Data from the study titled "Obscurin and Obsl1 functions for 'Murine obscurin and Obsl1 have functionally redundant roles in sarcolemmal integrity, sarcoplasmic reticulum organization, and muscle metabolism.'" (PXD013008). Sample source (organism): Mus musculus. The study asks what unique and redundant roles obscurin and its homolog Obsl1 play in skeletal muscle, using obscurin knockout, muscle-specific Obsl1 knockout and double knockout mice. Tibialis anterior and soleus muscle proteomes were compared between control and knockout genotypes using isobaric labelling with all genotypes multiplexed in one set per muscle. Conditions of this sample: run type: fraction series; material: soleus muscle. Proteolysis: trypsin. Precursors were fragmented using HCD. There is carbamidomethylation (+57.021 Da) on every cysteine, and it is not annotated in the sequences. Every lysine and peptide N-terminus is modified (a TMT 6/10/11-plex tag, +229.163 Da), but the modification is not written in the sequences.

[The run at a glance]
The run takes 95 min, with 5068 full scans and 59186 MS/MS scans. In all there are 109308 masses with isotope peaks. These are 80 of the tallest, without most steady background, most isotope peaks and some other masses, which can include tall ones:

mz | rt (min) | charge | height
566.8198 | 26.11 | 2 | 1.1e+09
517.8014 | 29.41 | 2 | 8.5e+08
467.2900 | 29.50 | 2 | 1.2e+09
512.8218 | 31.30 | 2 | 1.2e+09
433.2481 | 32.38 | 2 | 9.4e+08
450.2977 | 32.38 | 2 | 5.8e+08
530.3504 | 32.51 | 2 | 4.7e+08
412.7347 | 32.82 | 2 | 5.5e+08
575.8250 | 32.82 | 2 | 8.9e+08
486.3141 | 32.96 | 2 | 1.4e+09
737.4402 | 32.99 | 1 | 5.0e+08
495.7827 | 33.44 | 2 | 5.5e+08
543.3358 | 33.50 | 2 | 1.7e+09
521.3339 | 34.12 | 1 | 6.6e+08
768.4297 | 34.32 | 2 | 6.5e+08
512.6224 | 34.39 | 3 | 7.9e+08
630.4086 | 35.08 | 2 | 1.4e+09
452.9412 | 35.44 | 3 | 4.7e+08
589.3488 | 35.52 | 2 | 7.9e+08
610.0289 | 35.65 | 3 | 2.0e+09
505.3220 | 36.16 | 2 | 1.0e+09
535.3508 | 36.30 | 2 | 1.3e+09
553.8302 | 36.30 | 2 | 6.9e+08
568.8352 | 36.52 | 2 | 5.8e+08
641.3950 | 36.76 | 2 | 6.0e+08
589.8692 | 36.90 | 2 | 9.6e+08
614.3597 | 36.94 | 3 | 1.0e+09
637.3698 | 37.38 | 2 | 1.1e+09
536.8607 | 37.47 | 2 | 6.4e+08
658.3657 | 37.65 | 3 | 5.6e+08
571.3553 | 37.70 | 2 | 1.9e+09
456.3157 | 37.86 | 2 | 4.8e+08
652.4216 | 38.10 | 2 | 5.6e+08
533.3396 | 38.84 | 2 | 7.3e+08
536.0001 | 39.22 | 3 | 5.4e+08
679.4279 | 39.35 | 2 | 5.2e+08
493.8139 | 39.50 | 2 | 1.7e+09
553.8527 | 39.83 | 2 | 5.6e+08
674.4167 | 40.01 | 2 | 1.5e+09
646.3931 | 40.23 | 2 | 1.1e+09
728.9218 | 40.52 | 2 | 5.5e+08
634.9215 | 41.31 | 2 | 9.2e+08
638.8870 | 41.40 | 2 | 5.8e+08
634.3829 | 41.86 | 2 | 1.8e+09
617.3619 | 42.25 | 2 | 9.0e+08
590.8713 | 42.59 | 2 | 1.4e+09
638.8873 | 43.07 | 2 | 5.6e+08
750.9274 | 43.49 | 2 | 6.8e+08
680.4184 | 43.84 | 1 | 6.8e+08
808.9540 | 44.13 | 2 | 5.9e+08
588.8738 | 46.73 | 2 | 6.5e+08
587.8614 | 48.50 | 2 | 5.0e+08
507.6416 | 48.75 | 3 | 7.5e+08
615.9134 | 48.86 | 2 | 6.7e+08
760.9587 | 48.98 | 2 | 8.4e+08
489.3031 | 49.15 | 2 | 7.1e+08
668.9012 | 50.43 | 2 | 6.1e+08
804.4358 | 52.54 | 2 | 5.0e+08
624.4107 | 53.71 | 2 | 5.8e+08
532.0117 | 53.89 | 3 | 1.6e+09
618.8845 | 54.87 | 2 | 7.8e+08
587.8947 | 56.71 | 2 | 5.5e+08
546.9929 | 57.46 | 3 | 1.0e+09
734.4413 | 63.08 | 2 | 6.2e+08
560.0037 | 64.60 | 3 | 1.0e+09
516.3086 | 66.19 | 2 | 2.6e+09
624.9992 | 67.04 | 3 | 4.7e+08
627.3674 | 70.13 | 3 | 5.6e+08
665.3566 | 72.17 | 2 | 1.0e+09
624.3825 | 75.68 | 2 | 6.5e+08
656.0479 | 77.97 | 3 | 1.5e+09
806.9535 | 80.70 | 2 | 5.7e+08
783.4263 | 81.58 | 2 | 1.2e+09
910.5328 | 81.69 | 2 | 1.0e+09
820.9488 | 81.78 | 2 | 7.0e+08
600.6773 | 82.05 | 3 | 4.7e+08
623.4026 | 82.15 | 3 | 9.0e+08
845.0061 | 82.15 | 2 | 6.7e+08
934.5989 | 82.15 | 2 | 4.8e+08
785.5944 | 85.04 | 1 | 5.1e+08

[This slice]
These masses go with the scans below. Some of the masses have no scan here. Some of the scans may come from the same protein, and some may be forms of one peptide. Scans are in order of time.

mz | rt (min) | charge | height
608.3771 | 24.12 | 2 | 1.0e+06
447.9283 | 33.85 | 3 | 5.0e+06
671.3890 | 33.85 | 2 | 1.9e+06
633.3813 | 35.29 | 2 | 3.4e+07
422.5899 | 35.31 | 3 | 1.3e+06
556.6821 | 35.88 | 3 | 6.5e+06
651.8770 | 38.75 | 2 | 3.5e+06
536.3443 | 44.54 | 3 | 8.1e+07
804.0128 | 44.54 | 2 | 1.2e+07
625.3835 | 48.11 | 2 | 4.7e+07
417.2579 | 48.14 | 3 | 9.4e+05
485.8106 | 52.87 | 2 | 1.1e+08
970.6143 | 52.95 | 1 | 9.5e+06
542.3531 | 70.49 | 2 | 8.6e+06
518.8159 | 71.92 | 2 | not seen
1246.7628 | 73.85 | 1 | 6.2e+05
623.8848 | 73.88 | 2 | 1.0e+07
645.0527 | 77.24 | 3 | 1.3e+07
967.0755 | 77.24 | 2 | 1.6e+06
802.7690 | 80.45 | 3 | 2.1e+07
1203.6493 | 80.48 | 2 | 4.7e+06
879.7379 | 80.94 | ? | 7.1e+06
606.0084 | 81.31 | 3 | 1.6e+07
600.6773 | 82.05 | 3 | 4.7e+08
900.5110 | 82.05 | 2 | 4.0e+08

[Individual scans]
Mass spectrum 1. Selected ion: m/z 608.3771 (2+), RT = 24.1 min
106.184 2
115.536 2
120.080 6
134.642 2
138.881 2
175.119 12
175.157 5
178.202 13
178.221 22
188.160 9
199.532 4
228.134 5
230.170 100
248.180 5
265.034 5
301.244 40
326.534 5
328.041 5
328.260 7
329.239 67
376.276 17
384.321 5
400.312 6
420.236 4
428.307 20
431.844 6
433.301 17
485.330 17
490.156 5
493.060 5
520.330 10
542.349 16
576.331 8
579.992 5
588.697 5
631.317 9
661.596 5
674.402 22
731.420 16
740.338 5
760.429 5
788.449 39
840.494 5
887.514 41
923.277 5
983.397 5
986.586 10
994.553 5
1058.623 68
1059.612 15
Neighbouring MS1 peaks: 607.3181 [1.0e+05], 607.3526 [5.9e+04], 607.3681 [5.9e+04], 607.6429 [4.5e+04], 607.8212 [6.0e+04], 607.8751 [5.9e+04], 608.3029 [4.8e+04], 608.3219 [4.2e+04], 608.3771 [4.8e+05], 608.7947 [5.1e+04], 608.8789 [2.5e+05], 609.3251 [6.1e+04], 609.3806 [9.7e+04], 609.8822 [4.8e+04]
Ion assignments: {"whole tag": 230.170, "a1": 301.244, "b1": 329.239, "y1": 376.276, "a2": 400.312, "b2": 428.307, "y2": 433.301, "b3": 485.330, "y3": 520.330, "b4": 542.349, "y5": 674.402, "y6": 731.420, "y7": 788.449, "y8": 887.514}
Call: VVGGPGSGK, probability 99%
Protein: Adenylate kinase isoenzyme 1 (Ak1, Q9R0Y5)

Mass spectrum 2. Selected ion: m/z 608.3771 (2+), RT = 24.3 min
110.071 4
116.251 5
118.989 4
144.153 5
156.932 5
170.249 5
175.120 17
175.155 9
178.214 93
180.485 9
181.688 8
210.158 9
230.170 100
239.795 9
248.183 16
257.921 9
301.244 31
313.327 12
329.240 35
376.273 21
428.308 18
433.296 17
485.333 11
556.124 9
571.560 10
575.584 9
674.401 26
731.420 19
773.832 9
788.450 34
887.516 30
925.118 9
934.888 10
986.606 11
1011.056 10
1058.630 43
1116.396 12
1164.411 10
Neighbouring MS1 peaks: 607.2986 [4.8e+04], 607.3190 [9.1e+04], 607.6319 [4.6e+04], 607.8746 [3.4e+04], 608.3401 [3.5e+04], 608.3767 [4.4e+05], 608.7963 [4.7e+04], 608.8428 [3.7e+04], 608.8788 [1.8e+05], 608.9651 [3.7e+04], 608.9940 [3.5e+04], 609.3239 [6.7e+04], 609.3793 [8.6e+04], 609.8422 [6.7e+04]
Same precursor as scan 1 and at about the same time. Recurring here: scan 1's b2, b3, y1, y2, y5, y6, y7 and y8.
Ion assignments: {"whole tag": 230.170, "a1": 301.244, "b1": 329.240, "y1": 376.273, "b2": 428.308, "y2": 433.296, "b3": 485.333, "y5": 674.401, "y6": 731.420, "y7": 788.450, "y8": 887.516}
Call: VVGGPGSGK, probability 99%
Protein: Adenylate kinase isoenzyme 1 (Ak1, Q9R0Y5)

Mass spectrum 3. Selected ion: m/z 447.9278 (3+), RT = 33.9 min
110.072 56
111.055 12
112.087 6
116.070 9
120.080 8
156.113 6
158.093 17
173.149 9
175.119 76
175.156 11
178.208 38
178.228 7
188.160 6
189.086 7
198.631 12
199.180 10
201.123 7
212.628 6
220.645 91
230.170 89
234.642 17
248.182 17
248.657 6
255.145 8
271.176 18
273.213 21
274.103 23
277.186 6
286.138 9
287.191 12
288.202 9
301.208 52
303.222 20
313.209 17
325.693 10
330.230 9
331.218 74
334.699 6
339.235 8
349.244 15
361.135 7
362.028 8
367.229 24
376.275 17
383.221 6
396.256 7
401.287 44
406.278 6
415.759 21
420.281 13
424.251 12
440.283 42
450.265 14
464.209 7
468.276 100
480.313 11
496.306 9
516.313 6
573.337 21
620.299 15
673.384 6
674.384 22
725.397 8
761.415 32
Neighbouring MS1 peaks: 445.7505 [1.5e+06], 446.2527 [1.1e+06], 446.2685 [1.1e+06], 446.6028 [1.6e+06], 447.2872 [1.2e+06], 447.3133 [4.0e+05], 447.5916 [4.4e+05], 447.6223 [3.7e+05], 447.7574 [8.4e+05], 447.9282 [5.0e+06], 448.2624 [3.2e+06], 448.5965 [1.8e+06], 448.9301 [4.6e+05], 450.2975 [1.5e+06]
Ion assignments: {"imm. H": 110.072, "imm. R-NH3": 112.087, "y1-NH3": 158.093, "y1": 175.119, "internal-ST": 189.086, "internal-LS": 201.123, "whole tag": 230.170, "b2++": 234.642, "y2-NH3": 271.176, "internal-TGD": 274.103, "internal-GDL": 286.138, "y2": 288.202, "a1": 303.222, "b4-H2O++": 325.693, "b1": 331.218, "b4++": 334.699, "internal-STGD": 361.135, "y3": 401.287, "a2": 440.283, "b2-H2O": 450.265, "b2": 468.276, "y4": 516.313, "y5": 573.337, "y6": 674.384, "y7": 761.415}
Call: THLSTGDLLR, probability 99%
Protein: Adenylate kinase isoenzyme 1 (Ak1, Q9R0Y5)

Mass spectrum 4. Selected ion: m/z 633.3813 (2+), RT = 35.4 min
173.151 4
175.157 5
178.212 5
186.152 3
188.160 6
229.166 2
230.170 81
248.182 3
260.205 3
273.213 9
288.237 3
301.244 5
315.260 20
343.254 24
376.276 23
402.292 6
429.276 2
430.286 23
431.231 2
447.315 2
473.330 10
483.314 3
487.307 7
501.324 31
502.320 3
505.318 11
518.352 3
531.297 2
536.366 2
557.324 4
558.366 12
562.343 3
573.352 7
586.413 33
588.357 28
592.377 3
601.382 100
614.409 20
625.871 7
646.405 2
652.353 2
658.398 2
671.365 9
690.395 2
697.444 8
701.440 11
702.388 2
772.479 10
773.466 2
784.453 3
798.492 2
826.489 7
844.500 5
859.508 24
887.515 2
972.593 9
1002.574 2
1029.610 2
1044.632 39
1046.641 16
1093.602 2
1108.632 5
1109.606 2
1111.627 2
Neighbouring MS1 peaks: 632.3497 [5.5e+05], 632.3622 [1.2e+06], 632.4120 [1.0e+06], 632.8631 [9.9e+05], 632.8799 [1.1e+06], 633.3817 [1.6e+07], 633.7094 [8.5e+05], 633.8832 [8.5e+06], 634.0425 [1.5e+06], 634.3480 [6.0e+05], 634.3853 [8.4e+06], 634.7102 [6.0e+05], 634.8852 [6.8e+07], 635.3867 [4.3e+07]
Ion assignments: {"whole tag": 230.170, "a1": 315.260, "b1": 343.254, "y1": 376.276, "a2": 402.292, "b2": 430.286, "a3": 473.330, "b3-H2O": 483.314, "y2-H2O": 487.307, "b3": 501.324, "y2": 505.318, "a4": 586.413, "y3-CH4SO": 588.357, "precursor-CH4SO++": 601.382, "b4": 614.409, "y3": 652.353, "b5-CH4SO": 697.444, "y4-CH4SO": 701.440, "y5-CH4SO": 772.479, "b6-CH4SO": 826.489, "y6-CH4SO": 859.508}
Call: LSAIM[+15.9949]EK, probability 99%
Protein: Adenylate kinase isoenzyme 1 (Ak1, Q9R0Y5)

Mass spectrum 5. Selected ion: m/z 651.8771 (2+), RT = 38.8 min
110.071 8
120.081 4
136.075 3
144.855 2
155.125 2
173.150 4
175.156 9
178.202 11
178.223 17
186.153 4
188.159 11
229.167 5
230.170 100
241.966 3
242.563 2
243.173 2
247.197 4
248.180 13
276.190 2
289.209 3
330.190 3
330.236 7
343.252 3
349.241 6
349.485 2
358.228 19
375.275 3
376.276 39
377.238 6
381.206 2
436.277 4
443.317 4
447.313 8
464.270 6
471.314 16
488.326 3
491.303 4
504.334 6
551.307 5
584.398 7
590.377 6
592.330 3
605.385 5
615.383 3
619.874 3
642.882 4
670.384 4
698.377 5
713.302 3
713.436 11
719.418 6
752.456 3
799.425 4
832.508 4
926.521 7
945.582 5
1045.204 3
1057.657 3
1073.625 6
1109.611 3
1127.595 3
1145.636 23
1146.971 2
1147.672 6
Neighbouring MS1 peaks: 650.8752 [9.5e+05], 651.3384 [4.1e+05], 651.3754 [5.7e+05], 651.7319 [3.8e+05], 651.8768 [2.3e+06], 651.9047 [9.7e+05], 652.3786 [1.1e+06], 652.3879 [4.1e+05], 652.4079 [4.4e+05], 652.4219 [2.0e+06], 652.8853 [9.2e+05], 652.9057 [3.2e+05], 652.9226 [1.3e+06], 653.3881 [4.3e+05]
Ion assignments: {"imm. F": 120.081, "whole tag": 230.170, "a1": 349.241, "y1": 376.276, "b1": 377.238, "a2": 436.277, "b2": 464.270, "y2": 504.334, "b3": 551.307, "y3": 605.385, "precursor-H2O++": 642.882, "a4": 670.384, "b4": 698.377, "y4": 752.456, "b5": 799.425, "y6": 926.521}
Call: FSSFTQK, probability 99%
Protein: Cytochrome c oxidase subunit 7A2-like, mitochondrial (Cox7a2l, Q99KD6)

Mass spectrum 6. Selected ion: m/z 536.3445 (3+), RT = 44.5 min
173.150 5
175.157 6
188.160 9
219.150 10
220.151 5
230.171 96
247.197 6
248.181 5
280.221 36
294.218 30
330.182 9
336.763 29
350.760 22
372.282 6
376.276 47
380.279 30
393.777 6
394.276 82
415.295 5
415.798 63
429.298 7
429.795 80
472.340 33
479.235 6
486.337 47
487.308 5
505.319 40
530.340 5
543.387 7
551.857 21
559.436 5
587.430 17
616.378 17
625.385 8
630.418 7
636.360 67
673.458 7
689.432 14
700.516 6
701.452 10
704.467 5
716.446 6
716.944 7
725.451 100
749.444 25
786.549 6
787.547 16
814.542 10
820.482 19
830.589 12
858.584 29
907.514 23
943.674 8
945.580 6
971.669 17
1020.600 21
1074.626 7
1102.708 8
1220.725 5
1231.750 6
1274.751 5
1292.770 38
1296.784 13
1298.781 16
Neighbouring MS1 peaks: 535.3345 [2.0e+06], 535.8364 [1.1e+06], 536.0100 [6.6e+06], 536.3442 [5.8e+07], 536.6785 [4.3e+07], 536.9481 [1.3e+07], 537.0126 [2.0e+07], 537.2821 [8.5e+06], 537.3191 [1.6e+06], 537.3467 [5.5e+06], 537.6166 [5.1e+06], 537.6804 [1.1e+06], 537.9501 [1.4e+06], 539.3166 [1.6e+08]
Ion assignments: {"whole tag": 230.171, "b1++": 294.218, "b2++": 350.760, "y1": 376.276, "b3++": 394.276, "b4++": 429.795, "b5++": 486.337, "y2-H2O": 487.308, "y2": 505.319, "precursor-H2O+++": 530.340, "b6++": 551.857, "a1": 559.436, "b1": 587.430, "b7++": 616.378, "y3": 636.360, "b2": 700.516, "y4": 749.444, "b3": 787.547, "y5": 820.482, "a4": 830.589, "b4": 858.584, "y6": 907.514, "a5": 943.674, "b5": 971.669, "y7": 1020.600, "b6": 1102.708, "b7": 1231.750}
Call: KLSAIMEK, probability 99%
Protein: Adenylate kinase isoenzyme 1 (Ak1, Q9R0Y5)

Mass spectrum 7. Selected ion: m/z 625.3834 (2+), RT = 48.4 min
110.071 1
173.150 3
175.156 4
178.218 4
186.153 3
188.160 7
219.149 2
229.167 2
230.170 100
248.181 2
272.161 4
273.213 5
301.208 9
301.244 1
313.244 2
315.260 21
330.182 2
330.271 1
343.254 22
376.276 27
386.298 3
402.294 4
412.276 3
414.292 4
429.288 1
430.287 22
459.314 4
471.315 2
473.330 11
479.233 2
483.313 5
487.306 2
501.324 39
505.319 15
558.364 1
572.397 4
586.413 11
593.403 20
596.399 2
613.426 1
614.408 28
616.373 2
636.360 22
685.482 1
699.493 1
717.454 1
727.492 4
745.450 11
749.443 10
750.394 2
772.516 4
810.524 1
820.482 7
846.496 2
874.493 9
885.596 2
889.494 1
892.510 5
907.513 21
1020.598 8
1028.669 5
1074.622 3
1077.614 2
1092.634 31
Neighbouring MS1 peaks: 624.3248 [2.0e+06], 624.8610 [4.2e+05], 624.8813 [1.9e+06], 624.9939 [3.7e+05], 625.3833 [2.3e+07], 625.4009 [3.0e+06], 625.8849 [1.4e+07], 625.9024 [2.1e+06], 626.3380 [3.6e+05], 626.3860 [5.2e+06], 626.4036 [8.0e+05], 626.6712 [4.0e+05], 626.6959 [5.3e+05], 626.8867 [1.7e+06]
Against scan 4, this peptide measures about 16.00 Da lighter. Recurring here: scan 4's b1, b2, b3, b4, y1 and y2. Shifted by that mass: that scan's y3 to 636.360.
Ion assignments: {"whole tag": 230.170, "internal-SAI": 272.161, "a1": 315.260, "b1": 343.254, "y1": 376.276, "a2": 402.294, "b2-H2O": 412.276, "b2": 430.287, "a3": 473.330, "b3-H2O": 483.313, "y2-H2O": 487.306, "b3": 501.324, "y2": 505.319, "a4": 586.413, "b4-H2O": 596.399, "b4": 614.408, "precursor-H2O++": 616.373, "y3": 636.360, "a5": 717.454, "b5": 745.450, "y4": 749.443, "y5": 820.482, "a6": 846.496, "b6": 874.493, "y6-H2O": 889.494, "y6": 907.513}
Call: LSAIMEK, probability 99%
Protein: Adenylate kinase isoenzyme 1 (Ak1, Q9R0Y5)

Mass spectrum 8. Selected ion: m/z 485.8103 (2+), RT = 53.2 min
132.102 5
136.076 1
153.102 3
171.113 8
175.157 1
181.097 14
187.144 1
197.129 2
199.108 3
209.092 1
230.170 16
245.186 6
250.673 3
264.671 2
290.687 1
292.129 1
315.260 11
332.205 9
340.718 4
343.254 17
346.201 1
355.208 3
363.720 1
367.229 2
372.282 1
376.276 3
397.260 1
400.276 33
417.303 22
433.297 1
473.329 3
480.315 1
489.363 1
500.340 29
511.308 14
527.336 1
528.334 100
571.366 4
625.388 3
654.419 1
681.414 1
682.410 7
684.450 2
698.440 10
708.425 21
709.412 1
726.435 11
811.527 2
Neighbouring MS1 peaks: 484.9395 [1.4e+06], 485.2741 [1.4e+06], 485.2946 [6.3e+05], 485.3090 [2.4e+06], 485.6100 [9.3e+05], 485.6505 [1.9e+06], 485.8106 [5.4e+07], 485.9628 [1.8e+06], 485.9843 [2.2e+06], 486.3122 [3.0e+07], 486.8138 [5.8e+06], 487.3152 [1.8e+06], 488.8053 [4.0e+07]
Ion assignments: {"y1": 132.102, "internal-PT-CO": 171.113, "internal-PT-H2O": 181.097, "internal-PT": 199.108, "whole tag": 230.170, "y2": 245.186, "a1": 315.260, "b1": 343.254, "a2": 372.282, "b2": 400.276, "a3": 500.340, "b3-NH3": 511.308, "b3": 528.334, "b4": 625.388, "a5": 698.440, "b5-H2O": 708.425, "b5-NH3": 709.412, "b5": 726.435}
Call: IGQPTLL, probability 99%
Protein: Adenylate kinase isoenzyme 1 (Ak1, Q9R0Y5)

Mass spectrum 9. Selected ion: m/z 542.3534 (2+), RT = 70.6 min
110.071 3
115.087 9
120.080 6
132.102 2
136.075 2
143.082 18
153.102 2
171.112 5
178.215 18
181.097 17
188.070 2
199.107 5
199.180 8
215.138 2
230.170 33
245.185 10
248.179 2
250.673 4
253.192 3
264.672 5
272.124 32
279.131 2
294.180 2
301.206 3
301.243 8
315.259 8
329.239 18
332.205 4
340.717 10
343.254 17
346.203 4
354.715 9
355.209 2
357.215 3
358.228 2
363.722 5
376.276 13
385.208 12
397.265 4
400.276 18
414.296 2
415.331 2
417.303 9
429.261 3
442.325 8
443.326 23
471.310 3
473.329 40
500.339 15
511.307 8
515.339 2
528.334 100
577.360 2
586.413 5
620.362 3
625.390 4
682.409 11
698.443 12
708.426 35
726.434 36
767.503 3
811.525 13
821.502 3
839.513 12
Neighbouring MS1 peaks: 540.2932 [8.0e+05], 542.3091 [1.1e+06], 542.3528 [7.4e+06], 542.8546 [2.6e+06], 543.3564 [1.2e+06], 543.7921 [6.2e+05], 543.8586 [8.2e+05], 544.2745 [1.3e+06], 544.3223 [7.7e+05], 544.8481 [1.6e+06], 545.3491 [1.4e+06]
Relative to scan 8, the neutral mass is about 113.09 Da heavier. The peaks in common include scan 8's b1, b2, b3, b4, b5, y1 and y2.
Ion assignments: {"y1": 132.102, "whole tag": 230.170, "y2": 245.185, "a1": 315.259, "b1": 343.254, "b2": 400.276, "a3": 500.339, "b3-NH3": 511.307, "b3": 528.334, "b4": 625.390, "a5": 698.443, "b5-H2O": 708.426, "b5": 726.434, "a6": 811.525, "b6-H2O": 821.502, "b6": 839.513}
Call: IGQPTLLL, probability 99%
Protein: Adenylate kinase isoenzyme 1 (Ak1, Q9R0Y5)

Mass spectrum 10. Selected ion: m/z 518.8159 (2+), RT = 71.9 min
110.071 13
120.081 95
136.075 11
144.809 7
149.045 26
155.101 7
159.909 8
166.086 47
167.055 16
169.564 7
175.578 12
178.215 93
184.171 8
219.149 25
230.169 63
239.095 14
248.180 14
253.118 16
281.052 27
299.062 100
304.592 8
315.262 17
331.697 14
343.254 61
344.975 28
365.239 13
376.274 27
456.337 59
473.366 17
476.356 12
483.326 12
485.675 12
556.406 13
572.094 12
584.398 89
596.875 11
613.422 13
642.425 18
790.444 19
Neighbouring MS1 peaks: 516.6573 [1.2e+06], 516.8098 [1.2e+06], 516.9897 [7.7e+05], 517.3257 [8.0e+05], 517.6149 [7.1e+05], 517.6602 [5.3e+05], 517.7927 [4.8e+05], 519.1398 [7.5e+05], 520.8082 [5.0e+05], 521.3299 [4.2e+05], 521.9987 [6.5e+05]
Ion assignments: {"imm. F": 120.081, "y1": 166.086, "whole tag": 230.169, "y2": 253.118, "a1": 315.262, "b1": 343.254, "b2": 456.337, "a3": 556.406, "b3": 584.398}
Call: LLQISSF, probability 95%
Protein: Ubiquitin carboxyl-terminal hydrolase 9X (Usp9x, P70398) (or a close relative)

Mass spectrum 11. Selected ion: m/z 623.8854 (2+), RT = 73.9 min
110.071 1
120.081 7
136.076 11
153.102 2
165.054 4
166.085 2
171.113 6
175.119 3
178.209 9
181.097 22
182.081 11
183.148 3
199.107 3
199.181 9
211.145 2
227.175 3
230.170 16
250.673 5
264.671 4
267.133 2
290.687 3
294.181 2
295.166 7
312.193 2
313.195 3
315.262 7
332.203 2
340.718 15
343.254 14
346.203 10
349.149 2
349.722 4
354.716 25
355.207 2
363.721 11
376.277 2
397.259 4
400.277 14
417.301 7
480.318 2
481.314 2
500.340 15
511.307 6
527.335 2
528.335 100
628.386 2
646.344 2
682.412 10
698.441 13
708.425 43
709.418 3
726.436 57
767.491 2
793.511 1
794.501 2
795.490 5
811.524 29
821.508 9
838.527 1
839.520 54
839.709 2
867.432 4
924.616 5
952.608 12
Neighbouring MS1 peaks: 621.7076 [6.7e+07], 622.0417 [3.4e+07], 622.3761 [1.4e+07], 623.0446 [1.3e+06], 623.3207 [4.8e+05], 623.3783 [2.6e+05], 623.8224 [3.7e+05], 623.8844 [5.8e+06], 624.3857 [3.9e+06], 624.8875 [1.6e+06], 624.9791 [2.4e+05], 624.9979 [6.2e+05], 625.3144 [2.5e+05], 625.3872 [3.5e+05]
Against scan 9, this peptide measures about 163.06 Da heavier. The peaks in common include scan 9's b1, b2, b3, b5 and b6. Shifted by that mass: that scan's y1 to 295.166 (y2 here).
Ion assignments: {"imm. Y": 136.076, "internal-PT-CO": 171.113, "internal-PT-H2O": 181.097, "y1": 182.081, "internal-PT": 199.107, "internal-LL-CO": 199.181, "internal-LL": 227.175, "whole tag": 230.170, "internal-PTL-H2O": 294.181, "y2": 295.166, "internal-PTL": 312.193, "a1": 315.262, "b1": 343.254, "b2": 400.277, "a3": 500.340, "b3-NH3": 511.307, "b3": 528.335, "a5": 698.441, "b5-H2O": 708.425, "b5": 726.436, "a6": 811.524, "b6-H2O": 821.508, "b6": 839.520, "b7": 952.608}
Call: IGQPTLLLY, probability 99%
Protein: Adenylate kinase isoenzyme 1 (Ak1, Q9R0Y5)

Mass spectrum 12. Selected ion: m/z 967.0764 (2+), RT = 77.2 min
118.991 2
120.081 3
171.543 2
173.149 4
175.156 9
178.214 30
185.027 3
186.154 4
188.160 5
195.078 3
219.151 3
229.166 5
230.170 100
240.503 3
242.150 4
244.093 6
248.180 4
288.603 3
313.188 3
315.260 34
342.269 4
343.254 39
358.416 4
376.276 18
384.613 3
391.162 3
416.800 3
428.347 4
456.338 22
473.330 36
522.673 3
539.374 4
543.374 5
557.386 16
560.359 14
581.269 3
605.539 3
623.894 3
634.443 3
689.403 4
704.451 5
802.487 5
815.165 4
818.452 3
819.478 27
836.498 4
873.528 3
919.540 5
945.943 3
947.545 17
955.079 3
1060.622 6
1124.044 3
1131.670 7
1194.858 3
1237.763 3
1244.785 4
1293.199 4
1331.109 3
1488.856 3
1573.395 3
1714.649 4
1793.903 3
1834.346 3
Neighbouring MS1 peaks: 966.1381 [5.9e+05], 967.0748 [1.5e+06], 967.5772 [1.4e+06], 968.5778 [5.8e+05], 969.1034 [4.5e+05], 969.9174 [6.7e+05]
Ion assignments: {"imm. F": 120.081, "whole tag": 230.170, "internal-QL": 242.150, "internal-DQ": 244.093, "internal-QLA": 313.188, "a1": 315.260, "b1": 343.254, "y1": 376.276, "internal-FDQ": 391.162, "a2": 428.347, "b2": 456.338, "y2": 473.330, "b3-H2O": 539.374, "b3": 557.386, "y3": 560.359, "y4": 689.403, "b4": 704.451, "y5": 802.487, "b5": 819.478, "y6": 873.528, "a6": 919.540, "b6": 947.545, "b7": 1060.622, "b8": 1131.670}
Call: ILTFDQLALESPK, probability 99%
Protein: Large ribosomal subunit protein eL18 (Rpl18, P35980)

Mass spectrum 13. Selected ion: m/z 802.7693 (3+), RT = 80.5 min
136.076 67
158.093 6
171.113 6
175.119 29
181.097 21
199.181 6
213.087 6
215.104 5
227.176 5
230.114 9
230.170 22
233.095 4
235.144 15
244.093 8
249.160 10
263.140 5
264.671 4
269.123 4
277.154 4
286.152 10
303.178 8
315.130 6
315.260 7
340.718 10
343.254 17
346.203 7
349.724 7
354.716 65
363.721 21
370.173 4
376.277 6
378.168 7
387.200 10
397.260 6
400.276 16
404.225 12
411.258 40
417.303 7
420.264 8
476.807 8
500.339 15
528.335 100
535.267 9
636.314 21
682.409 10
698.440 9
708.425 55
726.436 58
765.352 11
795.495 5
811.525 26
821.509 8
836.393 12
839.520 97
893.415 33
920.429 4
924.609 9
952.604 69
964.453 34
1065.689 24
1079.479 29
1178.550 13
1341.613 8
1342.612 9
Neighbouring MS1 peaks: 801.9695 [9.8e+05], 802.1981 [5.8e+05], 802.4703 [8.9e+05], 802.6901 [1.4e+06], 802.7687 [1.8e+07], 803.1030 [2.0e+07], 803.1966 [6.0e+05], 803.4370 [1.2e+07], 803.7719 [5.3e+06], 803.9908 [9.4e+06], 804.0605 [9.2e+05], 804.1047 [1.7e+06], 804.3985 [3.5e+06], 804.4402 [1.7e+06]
Against scan 11, the neutral mass is about 1159.53 Da heavier. Shared peaks include scan 11's b1, b2, b3, b5, b6 and b7. Shifted by that mass: scan 11's y1 to 1341.613 (y12 here).
Ion assignments: {"imm. Y": 136.076, "y1-NH3": 158.093, "y1": 175.119, "internal-LL-CO": 199.181, "internal-VD": 215.104, "internal-LL": 227.176, "internal-TQ": 230.114, "whole tag": 230.170, "internal-TM": 233.095, "internal-YV-CO": 235.144, "internal-DAG": 244.093, "internal-LY-CO": 249.160, "internal-YV": 263.140, "internal-LY": 277.154, "y2-NH3": 286.152, "y2": 303.178, "internal-DAGA": 315.130, "a1": 315.260, "b1": 343.254, "internal-YVD": 378.168, "y3-NH3": 387.200, "b2": 400.276, "y3": 404.225, "a3": 500.339, "b3": 528.335, "y4": 535.267, "y5": 636.314, "a5": 698.440, "b5-H2O": 708.425, "b5": 726.436, "y6": 765.352, "a6": 811.525, "b6-H2O": 821.509, "y7": 836.393, "b6": 839.520, "y8": 893.415, "a7": 924.609, "b7": 952.604, "y9": 964.453, "b8": 1065.689, "y10": 1079.479, "y11": 1178.550, "y12": 1341.613, "y12 M+1": 1342.612}
Call: IGQPTLLLYVDAGAETMTQR, probability 99%
Protein: Adenylate kinase isoenzyme 1 (Ak1, Q9R0Y5)

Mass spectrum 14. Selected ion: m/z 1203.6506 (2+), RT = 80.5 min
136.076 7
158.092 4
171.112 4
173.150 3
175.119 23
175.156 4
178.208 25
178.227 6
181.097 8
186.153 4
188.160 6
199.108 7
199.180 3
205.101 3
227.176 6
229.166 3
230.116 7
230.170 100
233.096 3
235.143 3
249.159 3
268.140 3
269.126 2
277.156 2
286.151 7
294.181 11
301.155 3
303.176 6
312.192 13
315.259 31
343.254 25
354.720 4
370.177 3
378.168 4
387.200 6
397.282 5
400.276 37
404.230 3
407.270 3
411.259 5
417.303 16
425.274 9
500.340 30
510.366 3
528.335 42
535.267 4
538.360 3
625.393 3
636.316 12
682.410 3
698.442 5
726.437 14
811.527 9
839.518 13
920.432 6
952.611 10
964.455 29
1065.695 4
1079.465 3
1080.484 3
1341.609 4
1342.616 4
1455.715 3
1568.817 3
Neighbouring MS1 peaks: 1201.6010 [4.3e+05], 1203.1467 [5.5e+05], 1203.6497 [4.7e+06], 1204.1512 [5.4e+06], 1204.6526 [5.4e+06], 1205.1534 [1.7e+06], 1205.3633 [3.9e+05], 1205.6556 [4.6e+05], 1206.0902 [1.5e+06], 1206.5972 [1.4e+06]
The same neutral mass as scan 13, at another charge and at about the same time. Recurring here: that scan's y1, y2, y3, y4, y5, y9, y10 and y12.
Ion assignments: {"imm. Y": 136.076, "y1-NH3": 158.092, "internal-PT-CO": 171.112, "y1": 175.119, "internal-PT-H2O": 181.097, "internal-PT": 199.108, "internal-LL-CO": 199.180, "internal-TM-CO": 205.101, "internal-LL": 227.176, "internal-TQ": 230.116, "whole tag": 230.170, "internal-TM": 233.096, "internal-LY-CO": 249.159, "internal-LY": 277.156, "y2-NH3": 286.151, "internal-PTL-H2O": 294.181, "y2": 303.176, "internal-PTL": 312.192, "a1": 315.259, "b1": 343.254, "internal-YVD": 378.168, "y3-NH3": 387.200, "b2": 400.276, "y3": 404.230, "internal-PTLL": 425.274, "a3": 500.340, "b3": 528.335, "y4": 535.267, "internal-PTLLL": 538.360, "b4": 625.393, "y5": 636.316, "a5": 698.442, "b5": 726.437, "a6": 811.527, "b6": 839.518, "b7": 952.611, "y9": 964.455, "b8": 1065.695, "y10": 1079.465, "y12": 1341.609, "y12 M+1": 1342.616}
Call: IGQPTLLLYVDAGAETMTQR, probability 99%
Protein: Adenylate kinase isoenzyme 1 (Ak1, Q9R0Y5)

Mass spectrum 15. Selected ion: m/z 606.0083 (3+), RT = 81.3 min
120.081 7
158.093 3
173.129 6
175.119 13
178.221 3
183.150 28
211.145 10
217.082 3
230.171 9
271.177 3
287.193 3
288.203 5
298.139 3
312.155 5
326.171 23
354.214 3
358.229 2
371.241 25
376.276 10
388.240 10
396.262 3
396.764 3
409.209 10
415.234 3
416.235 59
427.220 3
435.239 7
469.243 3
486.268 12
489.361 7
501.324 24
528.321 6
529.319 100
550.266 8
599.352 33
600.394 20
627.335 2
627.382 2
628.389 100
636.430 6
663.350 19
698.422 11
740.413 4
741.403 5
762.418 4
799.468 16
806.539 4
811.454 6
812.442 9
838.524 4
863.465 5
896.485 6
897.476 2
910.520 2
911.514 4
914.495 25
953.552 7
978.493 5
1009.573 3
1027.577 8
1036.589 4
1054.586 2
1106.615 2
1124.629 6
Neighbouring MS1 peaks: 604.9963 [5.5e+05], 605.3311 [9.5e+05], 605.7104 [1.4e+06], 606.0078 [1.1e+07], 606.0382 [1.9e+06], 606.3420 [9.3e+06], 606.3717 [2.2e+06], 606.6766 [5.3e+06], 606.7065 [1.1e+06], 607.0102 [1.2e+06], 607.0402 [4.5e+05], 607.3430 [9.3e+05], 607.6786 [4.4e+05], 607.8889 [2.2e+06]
Ion assignments: {"y1-NH3": 158.093, "y1": 175.119, "internal-PL-CO": 183.150, "internal-PL": 211.145, "internal-DT": 217.082, "whole tag": 230.171, "y2-NH3": 271.177, "b1": 287.193, "y2": 288.203, "internal-PLD": 326.171, "y3-CH4SO": 371.241, "a2": 388.240, "b2": 416.235, "internal-PLDT": 427.220, "y3": 435.239, "y4-CH4SO": 486.268, "a3": 501.324, "b3": 529.319, "y4": 550.266, "y5-CH4SO": 599.352, "a4": 600.394, "b4": 628.389, "y5": 663.350, "y6-CH4SO": 698.422, "y6": 762.418, "y7-CH4SO": 799.468, "b6": 838.524, "y7": 863.465, "y8-CH4SO": 914.495, "b7": 953.552, "y8": 978.493, "y9-CH4SO": 1027.577, "b8-H2O": 1036.589, "y10-CH4SO": 1124.629}
Call: GELVPLDTVLDM[+15.9949]LR, probability 99%
Protein: Adenylate kinase isoenzyme 1 (Ak1, Q9R0Y5)
Another precursor seems to contribute: QPDGIAVVGIFLK (3+), giving y1 376.276, y2 489.361, b4 627.335, y3 636.430, b5 740.413, y5 806.539, b6 811.454, b7 910.520

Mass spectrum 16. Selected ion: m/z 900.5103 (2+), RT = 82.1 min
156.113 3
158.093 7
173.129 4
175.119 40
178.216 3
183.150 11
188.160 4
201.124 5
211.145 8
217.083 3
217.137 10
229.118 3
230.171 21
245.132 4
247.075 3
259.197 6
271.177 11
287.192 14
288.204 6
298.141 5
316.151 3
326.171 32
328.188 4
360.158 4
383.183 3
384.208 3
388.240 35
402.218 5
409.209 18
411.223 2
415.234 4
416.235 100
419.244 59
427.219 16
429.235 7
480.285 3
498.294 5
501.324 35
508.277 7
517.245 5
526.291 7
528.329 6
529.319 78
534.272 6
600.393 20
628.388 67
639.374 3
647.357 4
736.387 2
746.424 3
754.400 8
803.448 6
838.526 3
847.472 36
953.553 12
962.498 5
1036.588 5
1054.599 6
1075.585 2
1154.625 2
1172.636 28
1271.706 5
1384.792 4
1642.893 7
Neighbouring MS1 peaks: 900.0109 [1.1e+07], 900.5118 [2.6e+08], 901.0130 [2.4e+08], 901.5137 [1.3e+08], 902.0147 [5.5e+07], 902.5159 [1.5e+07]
Relative to scan 15, the neutral mass is about 16.00 Da lighter. Recurring here: scan 15's b1, b2, b3, b4, b6, b7, y1 and y2. Moved by the same mass: that scan's y3 to 419.244, y4 to 534.272, y5 to 647.357, y6 to 746.424, y7 to 847.472.
Ion assignments: {"y1-NH3": 158.093, "internal-TV-CO": 173.129, "y1": 175.119, "internal-PL-CO": 183.150, "internal-TV": 201.124, "internal-PL": 211.145, "internal-DT": 217.083, "internal-ML-CO": 217.137, "internal-LD": 229.118, "whole tag": 230.171, "internal-ML": 245.132, "internal-DM": 247.075, "a1": 259.197, "y2-NH3": 271.177, "b1": 287.192, "y2": 288.204, "internal-DTV-H2O": 298.141, "internal-DTV": 316.151, "internal-PLD": 326.171, "internal-VLD": 328.188, "internal-LDM": 360.158, "a2": 388.240, "y3-NH3": 402.218, "y7-H2O++": 415.234, "b2": 416.235, "y3": 419.244, "internal-PLDT": 427.219, "internal-LDTV": 429.235, "a3": 501.324, "y4-NH3": 517.245, "internal-PLDTV": 526.291, "b3": 529.319, "y4": 534.272, "a4": 600.393, "b4": 628.388, "internal-PLDTVL": 639.374, "y5": 647.357, "y6": 746.424, "b6": 838.526, "y7": 847.472, "b7": 953.553, "y8": 962.498, "b8-H2O": 1036.588, "b8": 1054.599, "y9": 1075.585, "y10-H2O": 1154.625, "y10": 1172.636, "y11": 1271.706, "y12": 1384.792}
Call: GELVPLDTVLDMLR, probability 99%
Protein: Adenylate kinase isoenzyme 1 (Ak1, Q9R0Y5)

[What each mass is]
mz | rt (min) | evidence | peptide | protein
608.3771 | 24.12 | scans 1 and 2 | VVGGPGSGK | Ak1
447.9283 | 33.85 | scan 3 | THLSTGDLLR | Ak1
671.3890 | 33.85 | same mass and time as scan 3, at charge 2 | THLSTGDLLR | Ak1
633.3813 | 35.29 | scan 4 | LSAIM[+15.9949]EK | Ak1
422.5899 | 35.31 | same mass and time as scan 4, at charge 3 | LSAIM[+15.9949]EK | Ak1
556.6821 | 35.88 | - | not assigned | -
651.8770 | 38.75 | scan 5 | FSSFTQK | Cox7a2l
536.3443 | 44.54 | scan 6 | KLSAIMEK | Ak1
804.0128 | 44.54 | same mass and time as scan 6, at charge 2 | KLSAIMEK | Ak1
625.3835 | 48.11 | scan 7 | LSAIMEK | Ak1
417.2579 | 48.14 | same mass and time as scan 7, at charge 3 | LSAIMEK | Ak1
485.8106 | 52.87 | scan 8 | IGQPTLL | Ak1
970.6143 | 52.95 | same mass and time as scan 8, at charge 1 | IGQPTLL | Ak1
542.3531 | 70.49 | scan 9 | IGQPTLLL | Ak1
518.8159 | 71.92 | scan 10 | LLQISSF | Usp9x (or a close relative)
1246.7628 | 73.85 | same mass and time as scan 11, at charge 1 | IGQPTLLLY | Ak1
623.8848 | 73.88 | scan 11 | IGQPTLLLY | Ak1
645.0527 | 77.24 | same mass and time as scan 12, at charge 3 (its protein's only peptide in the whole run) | ILTFDQLALESPK | Rpl18 (rests on one peptide)
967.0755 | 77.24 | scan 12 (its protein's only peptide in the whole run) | ILTFDQLALESPK | Rpl18 (rests on one peptide)
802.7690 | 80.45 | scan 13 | IGQPTLLLYVDAGAETMTQR | Ak1
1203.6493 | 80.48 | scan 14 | IGQPTLLLYVDAGAETMTQR | Ak1
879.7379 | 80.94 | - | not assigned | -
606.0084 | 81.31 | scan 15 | GELVPLDTVLDM[+15.9949]LR | Ak1
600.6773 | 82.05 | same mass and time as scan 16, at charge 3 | GELVPLDTVLDMLR | Ak1
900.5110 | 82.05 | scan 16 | GELVPLDTVLDMLR | Ak1

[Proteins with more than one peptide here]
- Scans 1, 2, 3, 4, 6, 7, 8, 9, 11, 13, 14, 15 and 16: 9 peptides of Adenylate kinase isoenzyme 1 (Ak1, Q9R0Y5). These scans cover residues 13-21, 35-44, 56-77 and 109-128 of its 194 residues.